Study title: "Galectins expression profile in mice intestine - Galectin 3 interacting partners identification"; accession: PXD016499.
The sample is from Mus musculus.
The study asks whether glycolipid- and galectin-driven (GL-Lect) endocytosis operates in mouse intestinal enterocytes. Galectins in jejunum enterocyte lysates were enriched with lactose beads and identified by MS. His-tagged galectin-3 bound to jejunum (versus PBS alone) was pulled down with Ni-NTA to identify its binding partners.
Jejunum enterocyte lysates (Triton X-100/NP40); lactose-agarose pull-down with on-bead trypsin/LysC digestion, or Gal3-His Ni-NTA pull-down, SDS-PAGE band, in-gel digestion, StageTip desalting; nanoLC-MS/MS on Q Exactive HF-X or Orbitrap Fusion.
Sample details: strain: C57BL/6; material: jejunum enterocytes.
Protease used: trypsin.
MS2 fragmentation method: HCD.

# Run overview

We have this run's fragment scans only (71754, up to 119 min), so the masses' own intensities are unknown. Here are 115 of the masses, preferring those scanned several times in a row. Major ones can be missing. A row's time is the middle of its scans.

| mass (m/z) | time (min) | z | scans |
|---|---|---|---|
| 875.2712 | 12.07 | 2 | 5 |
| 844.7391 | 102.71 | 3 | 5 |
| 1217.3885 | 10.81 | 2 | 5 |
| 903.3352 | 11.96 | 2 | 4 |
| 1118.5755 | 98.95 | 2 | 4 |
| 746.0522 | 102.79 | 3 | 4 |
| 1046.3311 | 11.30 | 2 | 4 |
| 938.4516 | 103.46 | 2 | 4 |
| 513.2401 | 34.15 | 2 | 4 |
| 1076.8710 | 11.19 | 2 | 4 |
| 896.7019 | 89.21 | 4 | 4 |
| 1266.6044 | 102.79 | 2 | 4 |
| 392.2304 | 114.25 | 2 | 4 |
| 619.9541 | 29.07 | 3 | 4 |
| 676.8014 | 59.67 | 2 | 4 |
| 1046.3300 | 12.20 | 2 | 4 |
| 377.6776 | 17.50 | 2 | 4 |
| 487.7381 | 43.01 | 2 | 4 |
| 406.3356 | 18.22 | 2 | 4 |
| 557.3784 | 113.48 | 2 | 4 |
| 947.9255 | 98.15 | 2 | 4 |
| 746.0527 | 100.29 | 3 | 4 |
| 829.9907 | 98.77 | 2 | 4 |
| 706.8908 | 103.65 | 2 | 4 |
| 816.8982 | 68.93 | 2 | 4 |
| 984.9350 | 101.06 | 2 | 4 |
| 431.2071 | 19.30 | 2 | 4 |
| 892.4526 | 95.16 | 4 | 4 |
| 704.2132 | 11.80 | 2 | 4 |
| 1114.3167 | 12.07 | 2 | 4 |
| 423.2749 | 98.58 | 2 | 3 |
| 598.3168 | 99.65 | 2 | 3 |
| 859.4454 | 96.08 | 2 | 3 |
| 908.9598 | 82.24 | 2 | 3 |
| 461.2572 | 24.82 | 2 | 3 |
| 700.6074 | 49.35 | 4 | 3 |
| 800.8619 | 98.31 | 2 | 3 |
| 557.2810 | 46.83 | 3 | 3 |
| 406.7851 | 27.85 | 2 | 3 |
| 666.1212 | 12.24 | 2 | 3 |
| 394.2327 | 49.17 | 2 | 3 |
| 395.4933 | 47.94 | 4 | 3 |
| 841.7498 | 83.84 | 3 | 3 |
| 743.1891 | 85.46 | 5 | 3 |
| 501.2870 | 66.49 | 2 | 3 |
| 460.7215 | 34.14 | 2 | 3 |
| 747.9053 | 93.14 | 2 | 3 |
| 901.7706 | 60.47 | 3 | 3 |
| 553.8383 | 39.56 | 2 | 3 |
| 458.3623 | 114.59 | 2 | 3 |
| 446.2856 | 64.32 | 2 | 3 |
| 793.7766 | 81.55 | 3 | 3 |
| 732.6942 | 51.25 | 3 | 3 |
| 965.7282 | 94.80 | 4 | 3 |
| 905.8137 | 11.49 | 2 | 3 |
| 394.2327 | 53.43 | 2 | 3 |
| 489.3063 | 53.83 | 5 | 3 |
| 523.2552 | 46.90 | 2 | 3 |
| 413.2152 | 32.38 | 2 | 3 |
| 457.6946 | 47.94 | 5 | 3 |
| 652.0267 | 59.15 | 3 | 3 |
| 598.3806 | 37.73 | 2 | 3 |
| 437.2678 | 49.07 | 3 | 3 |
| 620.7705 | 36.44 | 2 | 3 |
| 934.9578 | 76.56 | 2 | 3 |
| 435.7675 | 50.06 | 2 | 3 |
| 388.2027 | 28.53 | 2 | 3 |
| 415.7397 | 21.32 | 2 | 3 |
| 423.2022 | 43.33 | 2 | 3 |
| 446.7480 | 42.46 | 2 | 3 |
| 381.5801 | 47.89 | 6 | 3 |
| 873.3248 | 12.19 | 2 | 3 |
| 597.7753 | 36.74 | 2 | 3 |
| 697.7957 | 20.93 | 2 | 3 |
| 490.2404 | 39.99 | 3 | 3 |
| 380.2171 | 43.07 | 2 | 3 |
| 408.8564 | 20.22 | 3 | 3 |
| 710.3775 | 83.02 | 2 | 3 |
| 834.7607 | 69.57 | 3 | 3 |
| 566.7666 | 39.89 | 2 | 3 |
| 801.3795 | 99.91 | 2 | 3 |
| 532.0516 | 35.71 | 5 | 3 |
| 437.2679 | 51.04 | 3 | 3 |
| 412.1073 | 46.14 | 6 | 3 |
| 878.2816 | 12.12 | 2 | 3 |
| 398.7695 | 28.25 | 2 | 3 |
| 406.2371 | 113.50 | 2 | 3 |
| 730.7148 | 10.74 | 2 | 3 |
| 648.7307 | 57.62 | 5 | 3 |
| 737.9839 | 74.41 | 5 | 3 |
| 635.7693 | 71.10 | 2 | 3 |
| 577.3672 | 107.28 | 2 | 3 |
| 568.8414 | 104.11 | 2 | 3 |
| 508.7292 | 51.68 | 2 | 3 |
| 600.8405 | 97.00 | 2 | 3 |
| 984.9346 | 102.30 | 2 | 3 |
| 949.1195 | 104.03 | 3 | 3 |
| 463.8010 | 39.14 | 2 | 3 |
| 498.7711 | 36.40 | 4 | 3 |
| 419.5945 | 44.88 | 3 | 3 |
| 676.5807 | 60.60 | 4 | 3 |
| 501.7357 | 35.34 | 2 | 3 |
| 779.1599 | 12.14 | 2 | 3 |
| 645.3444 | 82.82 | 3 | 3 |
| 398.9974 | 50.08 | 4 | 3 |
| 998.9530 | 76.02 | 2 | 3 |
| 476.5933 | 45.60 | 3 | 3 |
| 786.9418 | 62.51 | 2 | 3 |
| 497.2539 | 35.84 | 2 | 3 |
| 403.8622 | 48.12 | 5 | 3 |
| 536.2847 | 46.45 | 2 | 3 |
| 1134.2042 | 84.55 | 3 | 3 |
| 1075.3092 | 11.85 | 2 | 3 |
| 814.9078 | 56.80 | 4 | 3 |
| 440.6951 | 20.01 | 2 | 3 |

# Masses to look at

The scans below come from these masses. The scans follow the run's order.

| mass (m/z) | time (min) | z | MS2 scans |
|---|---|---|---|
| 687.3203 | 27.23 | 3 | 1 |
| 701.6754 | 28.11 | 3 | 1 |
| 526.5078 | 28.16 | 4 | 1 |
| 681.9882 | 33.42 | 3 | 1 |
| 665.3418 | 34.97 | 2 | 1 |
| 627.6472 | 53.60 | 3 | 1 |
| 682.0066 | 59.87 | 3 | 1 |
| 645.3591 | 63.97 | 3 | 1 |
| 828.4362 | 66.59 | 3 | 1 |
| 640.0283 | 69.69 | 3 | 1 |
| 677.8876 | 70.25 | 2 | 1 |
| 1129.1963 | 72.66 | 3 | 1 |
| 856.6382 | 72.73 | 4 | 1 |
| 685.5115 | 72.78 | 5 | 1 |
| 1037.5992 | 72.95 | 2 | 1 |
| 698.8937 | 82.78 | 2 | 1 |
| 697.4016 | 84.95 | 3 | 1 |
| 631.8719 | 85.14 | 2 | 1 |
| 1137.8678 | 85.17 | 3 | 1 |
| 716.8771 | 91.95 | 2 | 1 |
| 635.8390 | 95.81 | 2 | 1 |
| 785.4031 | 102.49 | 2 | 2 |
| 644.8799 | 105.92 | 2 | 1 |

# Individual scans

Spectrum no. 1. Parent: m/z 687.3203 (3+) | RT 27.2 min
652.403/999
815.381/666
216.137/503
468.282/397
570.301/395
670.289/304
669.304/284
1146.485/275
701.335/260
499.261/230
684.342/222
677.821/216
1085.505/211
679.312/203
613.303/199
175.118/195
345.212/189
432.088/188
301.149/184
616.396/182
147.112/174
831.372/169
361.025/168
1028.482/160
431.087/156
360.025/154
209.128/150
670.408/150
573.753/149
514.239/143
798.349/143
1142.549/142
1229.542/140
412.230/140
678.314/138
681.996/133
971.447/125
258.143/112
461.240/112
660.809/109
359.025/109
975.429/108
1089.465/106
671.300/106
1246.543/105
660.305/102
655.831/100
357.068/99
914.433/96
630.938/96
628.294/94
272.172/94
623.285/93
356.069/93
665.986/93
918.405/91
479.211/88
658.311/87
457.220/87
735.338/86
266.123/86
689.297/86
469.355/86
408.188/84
Best hit: AFTHGVAM(+15.99)SGGGGVNMASHQK
Confidence: 99%
Peaks accounted for:
mz,ion
815.38,y7
570.30,y5
1146.49,b13
701.34,y6
499.26,y4
684.34,b7
1085.51,y11
613.30,b6
147.11,y1
831.37,b8
1028.48,y10
573.75,b13++
514.24,b5
798.35,y7-NH3
1142.55,y12
1229.54,y13
412.23,y3
971.45,y9
258.14,y2-NH3
975.43,b10
1089.47,b12
671.30,b15-H2O++
914.43,y8
623.29,b14++
665.99,prec-CH4SO+++
918.41,b9
479.21,b10-H2O++
457.22,b4
408.19,y7++

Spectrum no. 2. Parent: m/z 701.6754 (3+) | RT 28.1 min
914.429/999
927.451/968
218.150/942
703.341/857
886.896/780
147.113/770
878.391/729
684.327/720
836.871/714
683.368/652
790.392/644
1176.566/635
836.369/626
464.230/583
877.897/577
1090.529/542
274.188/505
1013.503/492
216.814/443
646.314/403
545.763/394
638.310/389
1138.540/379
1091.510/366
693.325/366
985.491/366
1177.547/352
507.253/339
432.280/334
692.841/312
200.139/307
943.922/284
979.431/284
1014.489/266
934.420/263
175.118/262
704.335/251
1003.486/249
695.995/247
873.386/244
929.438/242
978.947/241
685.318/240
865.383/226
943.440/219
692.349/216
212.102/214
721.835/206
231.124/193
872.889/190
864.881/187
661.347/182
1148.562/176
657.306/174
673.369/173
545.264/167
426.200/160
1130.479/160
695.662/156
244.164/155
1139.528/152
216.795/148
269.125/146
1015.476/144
Best hit: RETTGTGPNVYHENDTIAK
Confidence: 99%
Peaks accounted for:
mz,ion
914.43,b9
927.45,y8
218.15,y2
703.34,b7
886.90,b16++
147.11,y1
878.39,b16-NH3++
836.87,b15++ iso1
790.39,y7
1176.57,b11
836.37,b15++
464.23,y8++
877.90,b16-H2O++
1090.53,y9
1013.50,b10
646.31,b6
545.76,y9++
507.25,b10++
432.28,y4
200.14,y2-H2O
934.42,b17-H2O++
696.00,prec-NH3+++
978.95,b18++
685.32,b7-H2O
943.44,b17++
212.10,PN internal
721.84,b13++
661.35,y6
1148.56,a11
657.31,b12++
545.26,b5
695.66,prec-H2O+++
269.13,b2-NH3

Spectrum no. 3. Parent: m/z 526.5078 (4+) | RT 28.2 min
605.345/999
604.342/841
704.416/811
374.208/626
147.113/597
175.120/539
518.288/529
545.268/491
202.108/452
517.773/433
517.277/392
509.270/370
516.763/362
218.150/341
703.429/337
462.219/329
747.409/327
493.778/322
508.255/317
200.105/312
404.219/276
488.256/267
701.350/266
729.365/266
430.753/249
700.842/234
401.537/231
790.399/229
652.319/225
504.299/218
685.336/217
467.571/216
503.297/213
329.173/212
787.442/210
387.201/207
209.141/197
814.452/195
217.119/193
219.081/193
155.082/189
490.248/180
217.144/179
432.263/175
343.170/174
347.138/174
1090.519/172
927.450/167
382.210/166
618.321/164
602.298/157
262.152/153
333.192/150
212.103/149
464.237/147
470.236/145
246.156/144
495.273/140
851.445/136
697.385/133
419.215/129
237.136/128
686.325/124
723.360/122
The same neutral mass as scan 2, at another charge and at about the same time. The peaks in common include that scan's b5, y1, y2, y7, y8, y8++ and y9.
Best hit: RETTGTGPNVYHENDTIAK
Confidence: 99%
Peaks accounted for:
mz,ion
147.11,y1
545.27,b5
517.28,a5
218.15,y2
488.26,b4
701.35,y12++ iso1
729.37,y13++
700.84,y12++
790.40,y7
652.32,y11++
685.34,b7-H2O
467.57,y12+++
387.20,b3
343.17,b7-H2O++
1090.52,y9
927.45,y8
464.24,y8++
470.24,b4-H2O
Likely also present: GAAM(+15.99)VTAVASR, 2+, precursor 525.28. Ions: y1 175.12, b3 200.11, y2 262.15, y3 333.19, b4 347.14, y5 503.30, y6 604.34

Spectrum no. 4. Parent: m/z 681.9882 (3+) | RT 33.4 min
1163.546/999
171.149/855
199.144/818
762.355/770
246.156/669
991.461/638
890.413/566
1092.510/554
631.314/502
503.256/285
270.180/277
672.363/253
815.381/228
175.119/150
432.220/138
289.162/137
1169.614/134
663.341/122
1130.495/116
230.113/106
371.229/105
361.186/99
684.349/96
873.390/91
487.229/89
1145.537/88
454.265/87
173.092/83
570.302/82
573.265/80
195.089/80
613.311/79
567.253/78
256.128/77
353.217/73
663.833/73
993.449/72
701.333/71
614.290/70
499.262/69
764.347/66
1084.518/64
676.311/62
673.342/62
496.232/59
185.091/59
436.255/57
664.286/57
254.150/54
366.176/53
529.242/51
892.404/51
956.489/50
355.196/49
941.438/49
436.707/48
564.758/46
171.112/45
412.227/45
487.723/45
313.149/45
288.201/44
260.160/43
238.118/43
Compared with scan 1, the neutral mass is about 16.00 Da lighter. Recurring here: that scan's b6, b7, y3, y4, y5 and y6. Moved by the same mass: that scan's b8 to 815.38, b13 to 1130.50.
Best hit: AFTHGVAMSGGGGVNMASHQK
Confidence: 90%
Peaks accounted for:
mz,ion
815.38,b8
1130.50,b13
684.35,b7
570.30,y5
613.31,b6
701.33,y6
499.26,y4
764.35,b17-H2O++
676.31,prec-NH3+++
496.23,b5-H2O
941.44,b10-H2O
412.23,y3
Likely also present: VVATTQMQAADAR, 2+, precursor 681.35. Ions: y1 175.12, b2 199.14, y2 246.16, b3 270.18, b4 371.23, y4 432.22, y5 503.26, y6 631.31, y7 762.36, y8 890.41, y9 991.46, y10 1092.51, y11 1163.55

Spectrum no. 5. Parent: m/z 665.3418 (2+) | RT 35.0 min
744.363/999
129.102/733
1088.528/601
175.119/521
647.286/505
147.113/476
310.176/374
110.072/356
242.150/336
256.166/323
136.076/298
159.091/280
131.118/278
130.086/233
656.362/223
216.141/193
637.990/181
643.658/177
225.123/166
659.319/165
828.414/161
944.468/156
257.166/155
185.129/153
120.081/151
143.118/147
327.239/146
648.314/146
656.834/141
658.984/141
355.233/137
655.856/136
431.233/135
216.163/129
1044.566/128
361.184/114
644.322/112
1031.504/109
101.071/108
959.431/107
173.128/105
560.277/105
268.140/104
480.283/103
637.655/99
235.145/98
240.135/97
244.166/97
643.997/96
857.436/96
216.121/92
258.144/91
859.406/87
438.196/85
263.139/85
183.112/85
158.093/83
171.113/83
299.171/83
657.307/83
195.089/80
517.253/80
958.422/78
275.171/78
Best hit: LQGSSLPSEAANR
Confidence: 99%
Peaks accounted for:
mz,ion
744.36,y7
1088.53,y11
175.12,y1
242.15,b2
225.12,b2-NH3
944.47,y9
656.83,prec-NH3++
431.23,y4
1031.50,y10
101.07,immonium Q
560.28,y5
857.44,y8
158.09,y1-NH3
299.17,b3

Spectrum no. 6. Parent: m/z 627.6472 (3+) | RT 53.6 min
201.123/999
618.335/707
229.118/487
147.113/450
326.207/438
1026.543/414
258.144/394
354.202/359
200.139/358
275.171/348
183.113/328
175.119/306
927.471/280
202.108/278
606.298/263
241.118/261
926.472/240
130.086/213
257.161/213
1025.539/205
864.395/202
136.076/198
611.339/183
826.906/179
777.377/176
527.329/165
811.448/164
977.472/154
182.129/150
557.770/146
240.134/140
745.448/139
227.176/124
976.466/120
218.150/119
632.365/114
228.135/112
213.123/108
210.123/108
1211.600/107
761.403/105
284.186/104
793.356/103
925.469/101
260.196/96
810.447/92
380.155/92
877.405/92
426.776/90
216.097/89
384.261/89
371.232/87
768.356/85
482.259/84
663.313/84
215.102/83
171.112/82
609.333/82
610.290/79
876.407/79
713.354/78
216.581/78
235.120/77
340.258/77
Best hit: DLVEVNPHLATSEEEAK
Confidence: 99%
Peaks accounted for:
mz,ion
201.12,a2
229.12,b2
147.11,y1
200.14,y2-H2O
606.30,y11++
130.09,y1-NH3
864.40,y8
826.91,y15++
777.38,y14++
977.47,y9
557.77,y10++
218.15,y2
1211.60,y11
793.36,y7
768.36,y14-H2O++
663.31,y12++

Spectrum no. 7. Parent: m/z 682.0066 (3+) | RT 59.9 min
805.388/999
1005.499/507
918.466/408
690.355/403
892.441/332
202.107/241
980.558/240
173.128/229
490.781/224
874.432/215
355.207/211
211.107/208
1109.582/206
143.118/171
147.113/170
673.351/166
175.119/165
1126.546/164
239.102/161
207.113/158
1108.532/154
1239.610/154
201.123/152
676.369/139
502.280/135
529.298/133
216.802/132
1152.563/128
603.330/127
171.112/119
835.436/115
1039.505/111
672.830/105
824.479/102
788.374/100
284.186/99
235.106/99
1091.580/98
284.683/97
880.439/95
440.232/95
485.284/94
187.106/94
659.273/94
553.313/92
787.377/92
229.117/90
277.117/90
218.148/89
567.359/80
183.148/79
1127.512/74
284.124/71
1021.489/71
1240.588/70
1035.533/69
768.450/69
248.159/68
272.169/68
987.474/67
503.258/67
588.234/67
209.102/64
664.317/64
Best hit: KVATEFESFSLDSTFHAK
Confidence: 99%
Peaks accounted for:
mz,ion
805.39,y7
1005.50,y9
918.47,y8
690.36,y6
892.44,b8
874.43,b8-H2O
355.21,y3
143.12,VA-CO internal
147.11,y1
1126.55,b10
207.11,SF-CO internal
1108.53,b10-H2O
1239.61,b11
201.12,y2-NH3
676.37,b6
502.28,y4
529.30,b5
1152.56,y10
603.33,y5
171.11,VA internal
1039.51,b9
788.37,b7-NH3
235.11,SF internal
787.38,y7-H2O
229.12,LD internal
277.12,EF internal
218.15,y2
1021.49,b9-H2O
987.47,y9-H2O
503.26,y9++
209.10,HA internal

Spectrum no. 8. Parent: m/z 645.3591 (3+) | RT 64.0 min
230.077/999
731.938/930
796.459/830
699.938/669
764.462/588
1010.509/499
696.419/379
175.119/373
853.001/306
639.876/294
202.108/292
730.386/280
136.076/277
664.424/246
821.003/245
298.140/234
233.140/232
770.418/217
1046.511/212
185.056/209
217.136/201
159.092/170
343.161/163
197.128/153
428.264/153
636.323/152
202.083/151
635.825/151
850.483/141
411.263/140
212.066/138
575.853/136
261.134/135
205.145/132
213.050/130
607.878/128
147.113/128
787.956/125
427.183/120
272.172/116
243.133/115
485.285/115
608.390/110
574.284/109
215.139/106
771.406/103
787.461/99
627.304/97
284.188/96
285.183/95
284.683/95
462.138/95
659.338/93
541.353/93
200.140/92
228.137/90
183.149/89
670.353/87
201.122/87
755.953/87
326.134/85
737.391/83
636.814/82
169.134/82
Best hit: DNLEALQRPM(+15.99)LLHLVR
Confidence: 90%
Peaks accounted for:
mz,ion
230.08,b2
731.94,y12++
796.46,y13++
699.94,y12-CH4SO++
764.46,y13-CH4SO++
696.42,y11++
175.12,y1
853.00,y14++
639.88,y10++
664.42,y11-CH4SO++
821.00,y14-CH4SO++
343.16,b3
202.08,a2
212.07,b2-H2O
575.85,y9++
213.05,b2-NH3
607.88,y10-CH4SO++
787.96,y13-H2O++ iso1
787.46,y13-H2O++
326.13,b3-NH3

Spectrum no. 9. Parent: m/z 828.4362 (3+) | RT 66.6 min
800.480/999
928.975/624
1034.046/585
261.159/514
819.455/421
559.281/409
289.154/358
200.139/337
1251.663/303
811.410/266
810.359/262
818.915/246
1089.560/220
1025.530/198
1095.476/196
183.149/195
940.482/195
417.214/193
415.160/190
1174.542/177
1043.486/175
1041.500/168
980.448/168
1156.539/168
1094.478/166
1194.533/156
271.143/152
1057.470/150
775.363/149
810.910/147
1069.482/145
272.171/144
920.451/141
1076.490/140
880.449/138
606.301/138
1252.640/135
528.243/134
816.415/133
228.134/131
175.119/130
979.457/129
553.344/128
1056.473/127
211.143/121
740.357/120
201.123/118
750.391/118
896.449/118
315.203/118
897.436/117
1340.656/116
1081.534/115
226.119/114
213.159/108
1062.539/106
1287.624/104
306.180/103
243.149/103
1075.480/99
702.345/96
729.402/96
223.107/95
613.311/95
Best hit: (+42.01)-VFQPLPHENKPLTLSSYQTNK
Confidence: 35%
Close rivals: none of these - 65%
Peaks accounted for:
mz,ion
928.98,y16++
1034.05,y18++
261.16,y2
289.15,b2
1251.66,y11
810.36,y7-NH3
1089.56,y19-NH3++
1025.53,y18-NH3++
940.48,y8
417.21,b3
271.14,b2-H2O
920.45,y16-NH3++
880.45,y15++
606.30,PHENK internal
740.36,y6

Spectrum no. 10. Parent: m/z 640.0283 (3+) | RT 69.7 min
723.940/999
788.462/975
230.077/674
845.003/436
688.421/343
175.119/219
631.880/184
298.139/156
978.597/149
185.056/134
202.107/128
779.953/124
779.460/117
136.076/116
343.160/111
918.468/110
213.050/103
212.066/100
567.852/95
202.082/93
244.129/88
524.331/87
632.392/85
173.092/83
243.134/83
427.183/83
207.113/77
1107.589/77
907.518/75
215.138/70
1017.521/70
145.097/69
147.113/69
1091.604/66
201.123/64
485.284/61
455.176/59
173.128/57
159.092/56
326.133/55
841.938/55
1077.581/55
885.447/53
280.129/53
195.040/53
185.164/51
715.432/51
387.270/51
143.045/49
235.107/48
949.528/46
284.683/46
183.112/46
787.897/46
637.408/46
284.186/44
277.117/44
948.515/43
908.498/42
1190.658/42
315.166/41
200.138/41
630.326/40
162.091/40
Relative to scan 8, this peptide measures about 15.99 Da lighter. Shared peaks include scan 8's b2, b3 and y1. Moved by the same mass, divided by the ion's charge: that scan's y9++ to 567.85, y10++ to 631.88, y11++ to 688.42, y12++ to 723.94, y13++ to 788.46.
Best hit: DNLEALQRPMLLHLVR
Confidence: 99%
Peaks accounted for:
mz,ion
723.94,y12++
788.46,y13++
230.08,b2
845.00,y14++
688.42,y11++
175.12,y1
631.88,y10++
978.60,y8
779.95,y13-NH3++
779.46,y13-H2O++
343.16,b3
213.05,b2-NH3
212.07,b2-H2O
567.85,y9++
202.08,a2
524.33,y4
243.13,LE internal
215.14,LE-CO internal
455.18,b4-NH3
326.13,b3-NH3
715.43,y12-NH3++
387.27,y3
637.41,y5
315.17,a3

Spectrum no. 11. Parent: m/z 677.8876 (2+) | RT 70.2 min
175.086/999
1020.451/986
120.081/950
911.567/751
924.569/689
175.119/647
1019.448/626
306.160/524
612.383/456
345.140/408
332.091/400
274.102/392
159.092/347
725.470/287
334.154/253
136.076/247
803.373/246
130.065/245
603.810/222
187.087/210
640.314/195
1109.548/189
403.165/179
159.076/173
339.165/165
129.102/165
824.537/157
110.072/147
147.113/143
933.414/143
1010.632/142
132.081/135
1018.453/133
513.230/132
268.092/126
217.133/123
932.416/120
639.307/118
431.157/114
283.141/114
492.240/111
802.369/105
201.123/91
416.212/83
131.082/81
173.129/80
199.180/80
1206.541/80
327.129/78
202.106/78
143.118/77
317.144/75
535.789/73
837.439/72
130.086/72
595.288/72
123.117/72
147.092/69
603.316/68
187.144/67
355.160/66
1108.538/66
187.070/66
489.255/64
Best hit: SADAVSVIPVLQR
Confidence: 99%
Peaks accounted for:
mz,ion
911.57,y8
175.12,y1
612.38,y5
345.14,b4
274.10,b3
725.47,y6
159.08,b2
824.54,y7
1010.63,y9
513.23,b6-H2O
131.08,a2
327.13,b4-H2O
317.14,a4
Likely also present: FWSEYFTTDR, 2+, precursor 676.30. Ions: b2 334.15, y4 492.24, y5 639.31, y6 802.37, y8 1018.45

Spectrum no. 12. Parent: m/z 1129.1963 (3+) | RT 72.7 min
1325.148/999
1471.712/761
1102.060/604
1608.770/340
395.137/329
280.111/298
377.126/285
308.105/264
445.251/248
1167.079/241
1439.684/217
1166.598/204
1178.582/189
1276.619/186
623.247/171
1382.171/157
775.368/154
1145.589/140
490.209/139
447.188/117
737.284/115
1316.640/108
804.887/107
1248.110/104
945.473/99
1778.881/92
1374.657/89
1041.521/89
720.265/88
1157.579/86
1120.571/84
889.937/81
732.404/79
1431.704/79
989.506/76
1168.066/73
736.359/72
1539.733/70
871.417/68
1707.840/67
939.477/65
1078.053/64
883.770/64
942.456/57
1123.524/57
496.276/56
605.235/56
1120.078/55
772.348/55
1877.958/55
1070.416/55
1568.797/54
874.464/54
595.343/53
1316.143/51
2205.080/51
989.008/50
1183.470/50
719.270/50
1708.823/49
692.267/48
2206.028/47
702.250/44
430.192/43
Best hit: C(+57.02)FSIDNPGYEPEVVAVHPGGDTVAVGGTDGNVR
Confidence: 99%
Peaks accounted for:
mz,ion
1325.15,y27++
1471.71,y16
1102.06,y23++
1608.77,y17
395.14,b3
280.11,a2
377.13,b3-H2O
308.11,b2
445.25,y4
1439.68,y29++
1276.62,y26++
623.25,b5
1382.17,y28++
775.37,y8
1145.59,y12
490.21,b4-H2O
447.19,PGYE internal
737.28,b6
1316.64,y27-NH3++
804.89,y17++
1248.11,y25++
945.47,y10
1778.88,y19
1374.66,y15
720.27,b6-NH3
1157.58,y24-H2O++
889.94,y19++
989.51,y21++ iso1
736.36,y16++
1539.73,y31++
1707.84,y18
939.48,y20++
1123.52,prec-NH3+++
496.28,PEVVA internal
605.24,b5-H2O
1877.96,y20
595.34,PEVVAV internal
1316.14,y27-H2O++
989.01,y21++
1183.47,b10
430.19,SIDN internal

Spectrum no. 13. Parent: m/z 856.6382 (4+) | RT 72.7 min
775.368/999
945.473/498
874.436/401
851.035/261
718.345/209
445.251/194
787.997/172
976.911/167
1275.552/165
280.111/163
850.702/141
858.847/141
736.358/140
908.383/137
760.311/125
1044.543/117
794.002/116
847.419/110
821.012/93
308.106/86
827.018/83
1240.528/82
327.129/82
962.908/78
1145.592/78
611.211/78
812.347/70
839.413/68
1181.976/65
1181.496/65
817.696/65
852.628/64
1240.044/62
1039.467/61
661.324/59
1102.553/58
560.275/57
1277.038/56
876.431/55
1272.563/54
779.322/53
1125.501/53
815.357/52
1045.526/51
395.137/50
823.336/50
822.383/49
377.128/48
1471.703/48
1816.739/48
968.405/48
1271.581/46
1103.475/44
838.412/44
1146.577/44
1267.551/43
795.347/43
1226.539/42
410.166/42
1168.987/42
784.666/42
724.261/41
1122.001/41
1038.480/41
Best hit: C(+57.02)FSIDNPGYEPEVVAVHPGGDTVAVGGTDGNVR and a potassium ion in place of a proton (+37.956 Da), position not fixed by the fragments
Confidence: 40%
Close rivals: none of these - 60%
Peaks accounted for:
mz,ion
775.37,y8
945.47,y10
874.44,y9
718.35,y7
445.25,y4
976.91,b17++
1275.55,b24++
280.11,a2
736.36,y16++
1044.54,y11
308.11,b2
327.13,DNP internal
1145.59,y12
1181.98,b22-NH3++
1181.50,b22-H2O++
1240.04,b23++
661.32,y6
560.28,y5
395.14,b3
377.13,b3-H2O
1471.70,y16
968.41,b17-NH3++

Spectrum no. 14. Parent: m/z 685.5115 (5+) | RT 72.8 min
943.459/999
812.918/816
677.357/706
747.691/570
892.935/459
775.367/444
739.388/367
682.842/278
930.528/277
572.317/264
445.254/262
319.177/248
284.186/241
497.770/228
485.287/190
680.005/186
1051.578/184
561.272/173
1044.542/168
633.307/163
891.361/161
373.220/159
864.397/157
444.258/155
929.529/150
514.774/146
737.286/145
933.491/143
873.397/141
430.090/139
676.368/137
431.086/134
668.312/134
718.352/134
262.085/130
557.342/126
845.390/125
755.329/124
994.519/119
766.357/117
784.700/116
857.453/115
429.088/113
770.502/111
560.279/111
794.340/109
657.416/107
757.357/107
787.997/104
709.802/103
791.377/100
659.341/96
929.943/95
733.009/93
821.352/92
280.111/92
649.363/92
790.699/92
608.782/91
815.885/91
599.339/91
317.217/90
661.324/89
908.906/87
Best hit: C(+57.02)FSIDNPGYEPEVVAVHPGGDTVAVGGTDGNVR and a potassium ion in place of a proton (+37.956 Da), position not fixed by the fragments
Confidence: 40%
Close rivals: none of these - 60%
Peaks accounted for:
mz,ion
747.69,y23+++
775.37,y8
445.25,y4
1044.54,y11
891.36,b8
864.40,y18-H2O++
737.29,b6
873.40,y18++
718.35,y7
755.33,y16++
560.28,y5
757.36,y8-H2O
280.11,a2
790.70,y24+++
661.32,y6
908.91,y19++

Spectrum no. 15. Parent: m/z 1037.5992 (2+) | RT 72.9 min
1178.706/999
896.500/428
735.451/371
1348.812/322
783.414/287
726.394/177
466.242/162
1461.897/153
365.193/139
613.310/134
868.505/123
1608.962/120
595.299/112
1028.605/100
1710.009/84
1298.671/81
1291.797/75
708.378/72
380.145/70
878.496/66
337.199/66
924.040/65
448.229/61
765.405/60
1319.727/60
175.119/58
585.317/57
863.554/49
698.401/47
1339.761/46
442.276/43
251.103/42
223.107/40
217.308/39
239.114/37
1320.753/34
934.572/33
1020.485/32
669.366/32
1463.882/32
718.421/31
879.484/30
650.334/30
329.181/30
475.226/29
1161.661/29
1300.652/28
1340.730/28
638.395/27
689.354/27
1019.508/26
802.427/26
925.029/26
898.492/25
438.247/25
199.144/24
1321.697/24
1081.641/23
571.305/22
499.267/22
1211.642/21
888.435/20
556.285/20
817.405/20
Best hit: AGVHTFLGIPFAKPPVGPLR
Confidence: 99%
Peaks accounted for:
mz,ion
1178.71,y11
896.50,b9
735.45,y7
1348.81,y13
783.41,b8
726.39,b7
466.24,b5
1461.90,y14
365.19,b4
613.31,b6
868.51,a9
1608.96,y15
595.30,b6-H2O
1028.61,prec-H2O++
1710.01,y16
1291.80,y12
708.38,b7-H2O
878.50,b9-H2O
337.20,a4
924.04,y17++
448.23,b5-H2O
765.41,b8-H2O
175.12,y1
585.32,a6
863.55,y8
698.40,a7
1339.76,b13
442.28,y4
239.11,HT internal
718.42,y7-NH3
638.40,y6
438.25,a5
1081.64,y10
499.27,HTFL internal

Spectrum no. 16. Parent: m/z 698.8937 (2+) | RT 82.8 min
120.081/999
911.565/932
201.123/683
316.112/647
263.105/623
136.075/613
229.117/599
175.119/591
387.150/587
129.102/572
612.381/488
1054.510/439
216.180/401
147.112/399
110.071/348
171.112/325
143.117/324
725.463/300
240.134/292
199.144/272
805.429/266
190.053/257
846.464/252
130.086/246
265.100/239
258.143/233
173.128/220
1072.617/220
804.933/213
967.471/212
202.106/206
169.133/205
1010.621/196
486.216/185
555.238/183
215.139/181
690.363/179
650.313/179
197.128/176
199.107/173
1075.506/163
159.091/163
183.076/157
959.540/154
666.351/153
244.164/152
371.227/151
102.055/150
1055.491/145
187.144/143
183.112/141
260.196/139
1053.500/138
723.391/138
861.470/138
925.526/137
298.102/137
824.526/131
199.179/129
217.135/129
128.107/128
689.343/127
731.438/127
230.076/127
Against scan 11, the neutral mass is about 42.01 Da heavier. The peaks in common include that scan's y1, y5, y6, y7, y8 and y9. Shifted by that mass: that scan's b3 to 316.11, b4 to 387.15.
Best hit: (+42.01)-SADAVSVIPVLQR
Confidence: 90%
Peaks accounted for:
mz,ion
911.57,y8
316.11,b3
175.12,y1
387.15,b4
612.38,y5
725.46,y6
240.13,AVS-H2O internal
258.14,AVS internal
1010.62,y9
486.22,b5
555.24,b6-H2O
183.08,b2-H2O
102.06,a1
298.10,b3-H2O
824.53,y7

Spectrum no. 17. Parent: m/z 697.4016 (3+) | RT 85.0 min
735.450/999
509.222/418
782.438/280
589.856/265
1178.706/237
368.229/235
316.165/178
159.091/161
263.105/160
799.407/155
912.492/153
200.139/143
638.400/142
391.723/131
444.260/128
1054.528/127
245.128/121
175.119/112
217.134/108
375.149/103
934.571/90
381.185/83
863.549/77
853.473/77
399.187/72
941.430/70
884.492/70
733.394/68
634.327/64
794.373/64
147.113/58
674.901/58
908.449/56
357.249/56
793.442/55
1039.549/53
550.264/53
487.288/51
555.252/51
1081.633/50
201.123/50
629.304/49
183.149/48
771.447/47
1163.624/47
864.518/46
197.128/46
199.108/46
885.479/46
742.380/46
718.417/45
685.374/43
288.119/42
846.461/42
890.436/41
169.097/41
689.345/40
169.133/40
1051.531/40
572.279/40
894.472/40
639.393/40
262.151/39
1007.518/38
Compared with scan 15, this peptide measures about 16.00 Da heavier. The peaks in common include scan 15's y1, y6, y7, y8, y10 and y11. Moved by the same mass: scan 15's b4 to 381.19, b6 to 629.30, b7 to 742.38, b8 to 799.41, b9 to 912.49.
Best hit: AGVH(+15.99)TFLGIPFAKPPVGPLR
Confidence: 70%
Close rivals: none of these - 30%
Peaks accounted for:
mz,ion
735.45,y7
589.86,y11++
1178.71,y11
368.23,y7++
316.17,PFA internal
799.41,b8
912.49,b9
200.14,a3
638.40,y6
444.26,PFAK internal
245.13,PF internal
175.12,y1
217.13,PF-CO internal
934.57,y9
381.19,b4
863.55,y8
853.47,b17++
884.49,a9
674.90,y13++
1081.63,y10
629.30,b6
197.13,PV internal
742.38,b7
718.42,y7-NH3
169.13,PV-CO internal
894.47,b9-H2O

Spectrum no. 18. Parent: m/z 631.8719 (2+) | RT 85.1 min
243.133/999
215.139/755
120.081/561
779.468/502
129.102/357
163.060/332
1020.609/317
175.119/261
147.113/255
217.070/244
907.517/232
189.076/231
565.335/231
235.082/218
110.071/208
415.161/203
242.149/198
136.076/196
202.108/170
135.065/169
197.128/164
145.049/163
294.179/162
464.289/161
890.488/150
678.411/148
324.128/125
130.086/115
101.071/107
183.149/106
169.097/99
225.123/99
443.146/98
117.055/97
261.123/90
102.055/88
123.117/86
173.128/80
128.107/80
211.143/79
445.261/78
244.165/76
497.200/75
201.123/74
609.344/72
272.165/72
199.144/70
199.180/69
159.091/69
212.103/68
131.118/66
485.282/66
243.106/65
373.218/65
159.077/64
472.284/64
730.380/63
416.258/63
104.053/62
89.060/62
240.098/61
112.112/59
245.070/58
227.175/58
Best hit: IEIQTLTGLFK
Confidence: 99%
Peaks accounted for:
mz,ion
243.13,b2
215.14,a2
120.08,immonium F
779.47,y7
129.10,y1-H2O
1020.61,y9
147.11,y1
907.52,y8
565.34,y5
242.15,IQ internal
294.18,y2
464.29,y4
890.49,y8-NH3
678.41,y6
130.09,y1-NH3
101.07,immonium Q
225.12,b2-H2O
102.06,immonium E
445.26,y8-H2O++
159.08,TG internal

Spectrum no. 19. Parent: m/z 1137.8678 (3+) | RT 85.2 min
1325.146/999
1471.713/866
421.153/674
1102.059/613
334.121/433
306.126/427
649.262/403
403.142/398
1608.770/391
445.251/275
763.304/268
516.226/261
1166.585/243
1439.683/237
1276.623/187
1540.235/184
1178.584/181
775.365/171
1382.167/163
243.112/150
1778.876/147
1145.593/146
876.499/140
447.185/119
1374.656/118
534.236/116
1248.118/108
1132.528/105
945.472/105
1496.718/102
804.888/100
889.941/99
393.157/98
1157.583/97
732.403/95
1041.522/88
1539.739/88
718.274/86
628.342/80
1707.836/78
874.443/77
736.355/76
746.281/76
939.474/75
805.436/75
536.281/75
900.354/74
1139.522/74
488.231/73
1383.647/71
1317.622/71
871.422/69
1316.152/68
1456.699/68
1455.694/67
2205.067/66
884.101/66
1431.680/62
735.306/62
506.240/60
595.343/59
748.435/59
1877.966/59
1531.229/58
Compared with scan 12, this peptide measures about 26.01 Da heavier. The peaks in common include scan 12's y20++, y23++, y25++, y26++, y27++, y28++, y29++ and y31++. Shifted by that mass: scan 12's b2 to 334.12, b3 to 421.15, b5 to 649.26, b6 to 763.30.
Best hit: (+26.02)-C(+57.02)FSIDNPGYEPEVVAVHPGGDTVAVGGTDGNVR
Confidence: 90%
Peaks accounted for:
mz,ion
1325.15,y27++
1471.71,y16
421.15,b3
1102.06,y23++
334.12,b2
306.13,a2
649.26,b5
403.14,b3-H2O
1608.77,y17
445.25,y4
763.30,b6
516.23,b4-H2O
1166.59,y24++
1439.68,y29++
1276.62,y26++
1540.24,y31++ iso1
775.37,y8
1382.17,y28++
1778.88,y19
1145.59,y12
447.19,PGYE internal
1374.66,y15
534.24,b4
1248.12,y25++
945.47,y10
804.89,y17++
889.94,y19++
393.16,a3
1157.58,y24-H2O++
1539.74,y31++
1707.84,y18
874.44,y9
736.36,y16++
746.28,b6-NH3
939.47,y20++
900.35,b8-NH3
1317.62,y14
1316.15,y27-H2O++
735.31,a6
506.24,a4
595.34,PEVVAV internal
1531.23,y31-NH3++

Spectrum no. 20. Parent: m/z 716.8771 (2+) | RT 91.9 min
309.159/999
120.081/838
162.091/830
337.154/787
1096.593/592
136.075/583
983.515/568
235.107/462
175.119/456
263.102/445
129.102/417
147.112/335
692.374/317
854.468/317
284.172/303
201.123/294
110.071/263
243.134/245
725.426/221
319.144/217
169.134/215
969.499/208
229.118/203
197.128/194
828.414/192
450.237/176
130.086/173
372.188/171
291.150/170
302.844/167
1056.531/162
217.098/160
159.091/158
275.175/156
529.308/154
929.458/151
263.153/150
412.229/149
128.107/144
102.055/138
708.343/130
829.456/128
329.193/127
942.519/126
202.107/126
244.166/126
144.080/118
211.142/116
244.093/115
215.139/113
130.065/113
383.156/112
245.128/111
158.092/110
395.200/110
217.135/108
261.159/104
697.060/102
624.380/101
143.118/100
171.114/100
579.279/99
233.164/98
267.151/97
Best hit: (+42.01)-FFLEETLVQHK
Confidence: 70%
Close rivals: none of these - 30%
Peaks accounted for:
mz,ion
309.16,a2
120.08,immonium F
162.09,a1
337.15,b2
1096.59,y9
983.52,y8
129.10,y1-H2O
147.11,y1
854.47,y7
284.17,y2
110.07,immonium H
243.13,LE internal
725.43,y6
319.14,b2-H2O
197.13,TL-H2O internal
450.24,b3
130.09,y1-NH3
412.23,y3
102.06,immonium E
215.14,TL internal
395.20,y3-NH3
261.16,FL internal
624.38,y5
579.28,b4
233.16,FL-CO internal

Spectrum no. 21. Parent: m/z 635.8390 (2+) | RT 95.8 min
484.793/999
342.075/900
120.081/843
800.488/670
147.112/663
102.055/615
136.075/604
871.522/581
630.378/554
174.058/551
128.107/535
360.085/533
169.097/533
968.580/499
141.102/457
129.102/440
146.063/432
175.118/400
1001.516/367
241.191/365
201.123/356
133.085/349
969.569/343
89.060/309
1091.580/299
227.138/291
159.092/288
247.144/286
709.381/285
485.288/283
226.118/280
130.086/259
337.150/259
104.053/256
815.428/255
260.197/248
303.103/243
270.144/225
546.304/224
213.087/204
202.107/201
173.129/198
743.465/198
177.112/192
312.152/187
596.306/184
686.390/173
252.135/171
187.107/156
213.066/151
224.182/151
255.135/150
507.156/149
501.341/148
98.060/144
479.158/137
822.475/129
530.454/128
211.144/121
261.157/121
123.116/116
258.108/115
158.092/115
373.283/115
Best hit: (+42.01)-MEPAGLEQILK
Confidence: 99%
Peaks accounted for:
mz,ion
484.79,y9++
800.49,y7
147.11,y1
102.06,immonium E
871.52,y8
630.38,y5
174.06,b1
968.58,y9
129.10,y1-H2O
146.06,a1
226.12,PAG internal
130.09,y1-NH3
104.05,immonium M
260.20,y2
303.10,b2
743.47,y6
596.31,PAGLEQ internal
501.34,y4
373.28,y3

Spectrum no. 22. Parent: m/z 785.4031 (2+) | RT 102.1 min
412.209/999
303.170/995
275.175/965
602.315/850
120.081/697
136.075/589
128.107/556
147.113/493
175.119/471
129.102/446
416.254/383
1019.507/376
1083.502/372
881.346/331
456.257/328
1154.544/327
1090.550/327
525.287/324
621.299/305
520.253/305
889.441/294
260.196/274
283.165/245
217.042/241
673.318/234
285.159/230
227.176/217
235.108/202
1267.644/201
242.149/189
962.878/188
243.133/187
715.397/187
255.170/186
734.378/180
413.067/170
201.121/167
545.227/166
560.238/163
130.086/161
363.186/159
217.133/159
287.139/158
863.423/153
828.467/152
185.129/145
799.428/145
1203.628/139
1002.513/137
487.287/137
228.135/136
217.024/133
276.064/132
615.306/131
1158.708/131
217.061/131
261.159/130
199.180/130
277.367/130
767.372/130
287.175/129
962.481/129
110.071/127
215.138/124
Best hit: (+42.01)-LFLAGYELTPTM(+15.99)R
Confidence: 80%
Close rivals: none of these - 20%
Peaks accounted for:
mz,ion
303.17,b2
275.18,a2
120.08,immonium F
136.08,immonium Y
128.11,a1
175.12,y1
416.25,b3
1019.51,y9-CH4SO
1083.50,y9
456.26,y4-CH4SO
1154.54,y10
1090.55,y10-CH4SO
621.30,y5
520.25,y4
285.16,b2-H2O
1267.64,y11
242.15,LAG internal
734.38,y6
863.42,y7
799.43,y7-CH4SO
1203.63,y11-CH4SO
487.29,b4

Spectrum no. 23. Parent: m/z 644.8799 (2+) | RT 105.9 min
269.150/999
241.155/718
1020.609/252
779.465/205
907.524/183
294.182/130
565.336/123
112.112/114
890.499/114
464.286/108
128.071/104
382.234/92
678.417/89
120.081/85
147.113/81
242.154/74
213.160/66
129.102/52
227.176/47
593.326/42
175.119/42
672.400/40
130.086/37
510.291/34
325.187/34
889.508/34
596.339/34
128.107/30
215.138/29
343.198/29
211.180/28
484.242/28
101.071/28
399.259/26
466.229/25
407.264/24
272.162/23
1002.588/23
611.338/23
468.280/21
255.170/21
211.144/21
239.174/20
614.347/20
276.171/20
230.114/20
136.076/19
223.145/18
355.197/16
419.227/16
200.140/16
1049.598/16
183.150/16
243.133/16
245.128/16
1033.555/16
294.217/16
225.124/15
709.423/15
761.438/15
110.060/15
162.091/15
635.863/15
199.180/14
Against scan 18, the neutral mass is about 26.02 Da heavier. Recurring here: that scan's y1, y2, y4, y5, y6, y7, y8 and y9. Moved by the same mass: scan 18's b2 to 269.15.
Best hit: (+26.02)-IEIQTLTGLFK
Confidence: 80%
Close rivals: none of these - 20%
Peaks accounted for:
mz,ion
269.15,b2
241.16,a2
1020.61,y9
779.47,y7
907.52,y8
294.18,y2
565.34,y5
112.11,a1
890.50,y8-NH3
464.29,y4
382.23,b3
678.42,y6
120.08,immonium F
147.11,y1
129.10,y1-H2O
593.33,b5-H2O
130.09,y1-NH3
510.29,b4
325.19,IQT-H2O internal
889.51,y8-H2O
215.14,TL internal
343.20,IQT internal
101.07,immonium Q
407.26,y3
272.16,LTG internal
611.34,b5
276.17,y2-H2O
230.11,QT internal
419.23,TGLF internal
243.13,EI internal
225.12,EI-H2O internal

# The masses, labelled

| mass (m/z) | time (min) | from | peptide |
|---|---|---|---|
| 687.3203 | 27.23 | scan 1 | AFTHGVAM(+15.99)SGGGGVNMASHQK |
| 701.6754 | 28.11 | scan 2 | RETTGTGPNVYHENDTIAK |
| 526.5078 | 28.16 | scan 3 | RETTGTGPNVYHENDTIAK |
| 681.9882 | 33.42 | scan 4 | AFTHGVAMSGGGGVNMASHQK |
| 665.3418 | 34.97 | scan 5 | LQGSSLPSEAANR |
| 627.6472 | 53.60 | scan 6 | DLVEVNPHLATSEEEAK |
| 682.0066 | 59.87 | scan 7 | KVATEFESFSLDSTFHAK |
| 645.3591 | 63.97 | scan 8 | DNLEALQRPM(+15.99)LLHLVR |
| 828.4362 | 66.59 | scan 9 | (+42.01)-VFQPLPHENKPLTLSSYQTNK (only a guess) |
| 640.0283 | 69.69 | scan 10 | DNLEALQRPMLLHLVR |
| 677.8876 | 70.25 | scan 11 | SADAVSVIPVLQR |
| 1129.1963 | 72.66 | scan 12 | C(+57.02)FSIDNPGYEPEVVAVHPGGDTVAVGGTDGNVR |
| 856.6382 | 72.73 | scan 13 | C(+57.02)FSIDNPGYEPEVVAVHPGGDTVAVGGTDGNVR, carrying a potassium ion in place of a proton (+37.956 Da) at an undetermined site (only a guess) |
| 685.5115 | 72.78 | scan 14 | C(+57.02)FSIDNPGYEPEVVAVHPGGDTVAVGGTDGNVR with a potassium ion in place of a proton (+37.956 Da) (unlocalised) (only a guess) |
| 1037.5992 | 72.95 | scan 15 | AGVHTFLGIPFAKPPVGPLR |
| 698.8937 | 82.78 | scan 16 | (+42.01)-SADAVSVIPVLQR |
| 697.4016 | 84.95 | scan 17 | AGVH(+15.99)TFLGIPFAKPPVGPLR (uncertain) |
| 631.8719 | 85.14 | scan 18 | IEIQTLTGLFK |
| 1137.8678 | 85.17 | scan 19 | (+26.02)-C(+57.02)FSIDNPGYEPEVVAVHPGGDTVAVGGTDGNVR |
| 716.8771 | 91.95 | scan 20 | (+42.01)-FFLEETLVQHK (uncertain) |
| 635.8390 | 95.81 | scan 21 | (+42.01)-MEPAGLEQILK |
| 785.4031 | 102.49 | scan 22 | (+42.01)-LFLAGYELTPTM(+15.99)R (uncertain) |
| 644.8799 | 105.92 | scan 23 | (+26.02)-IEIQTLTGLFK (uncertain) |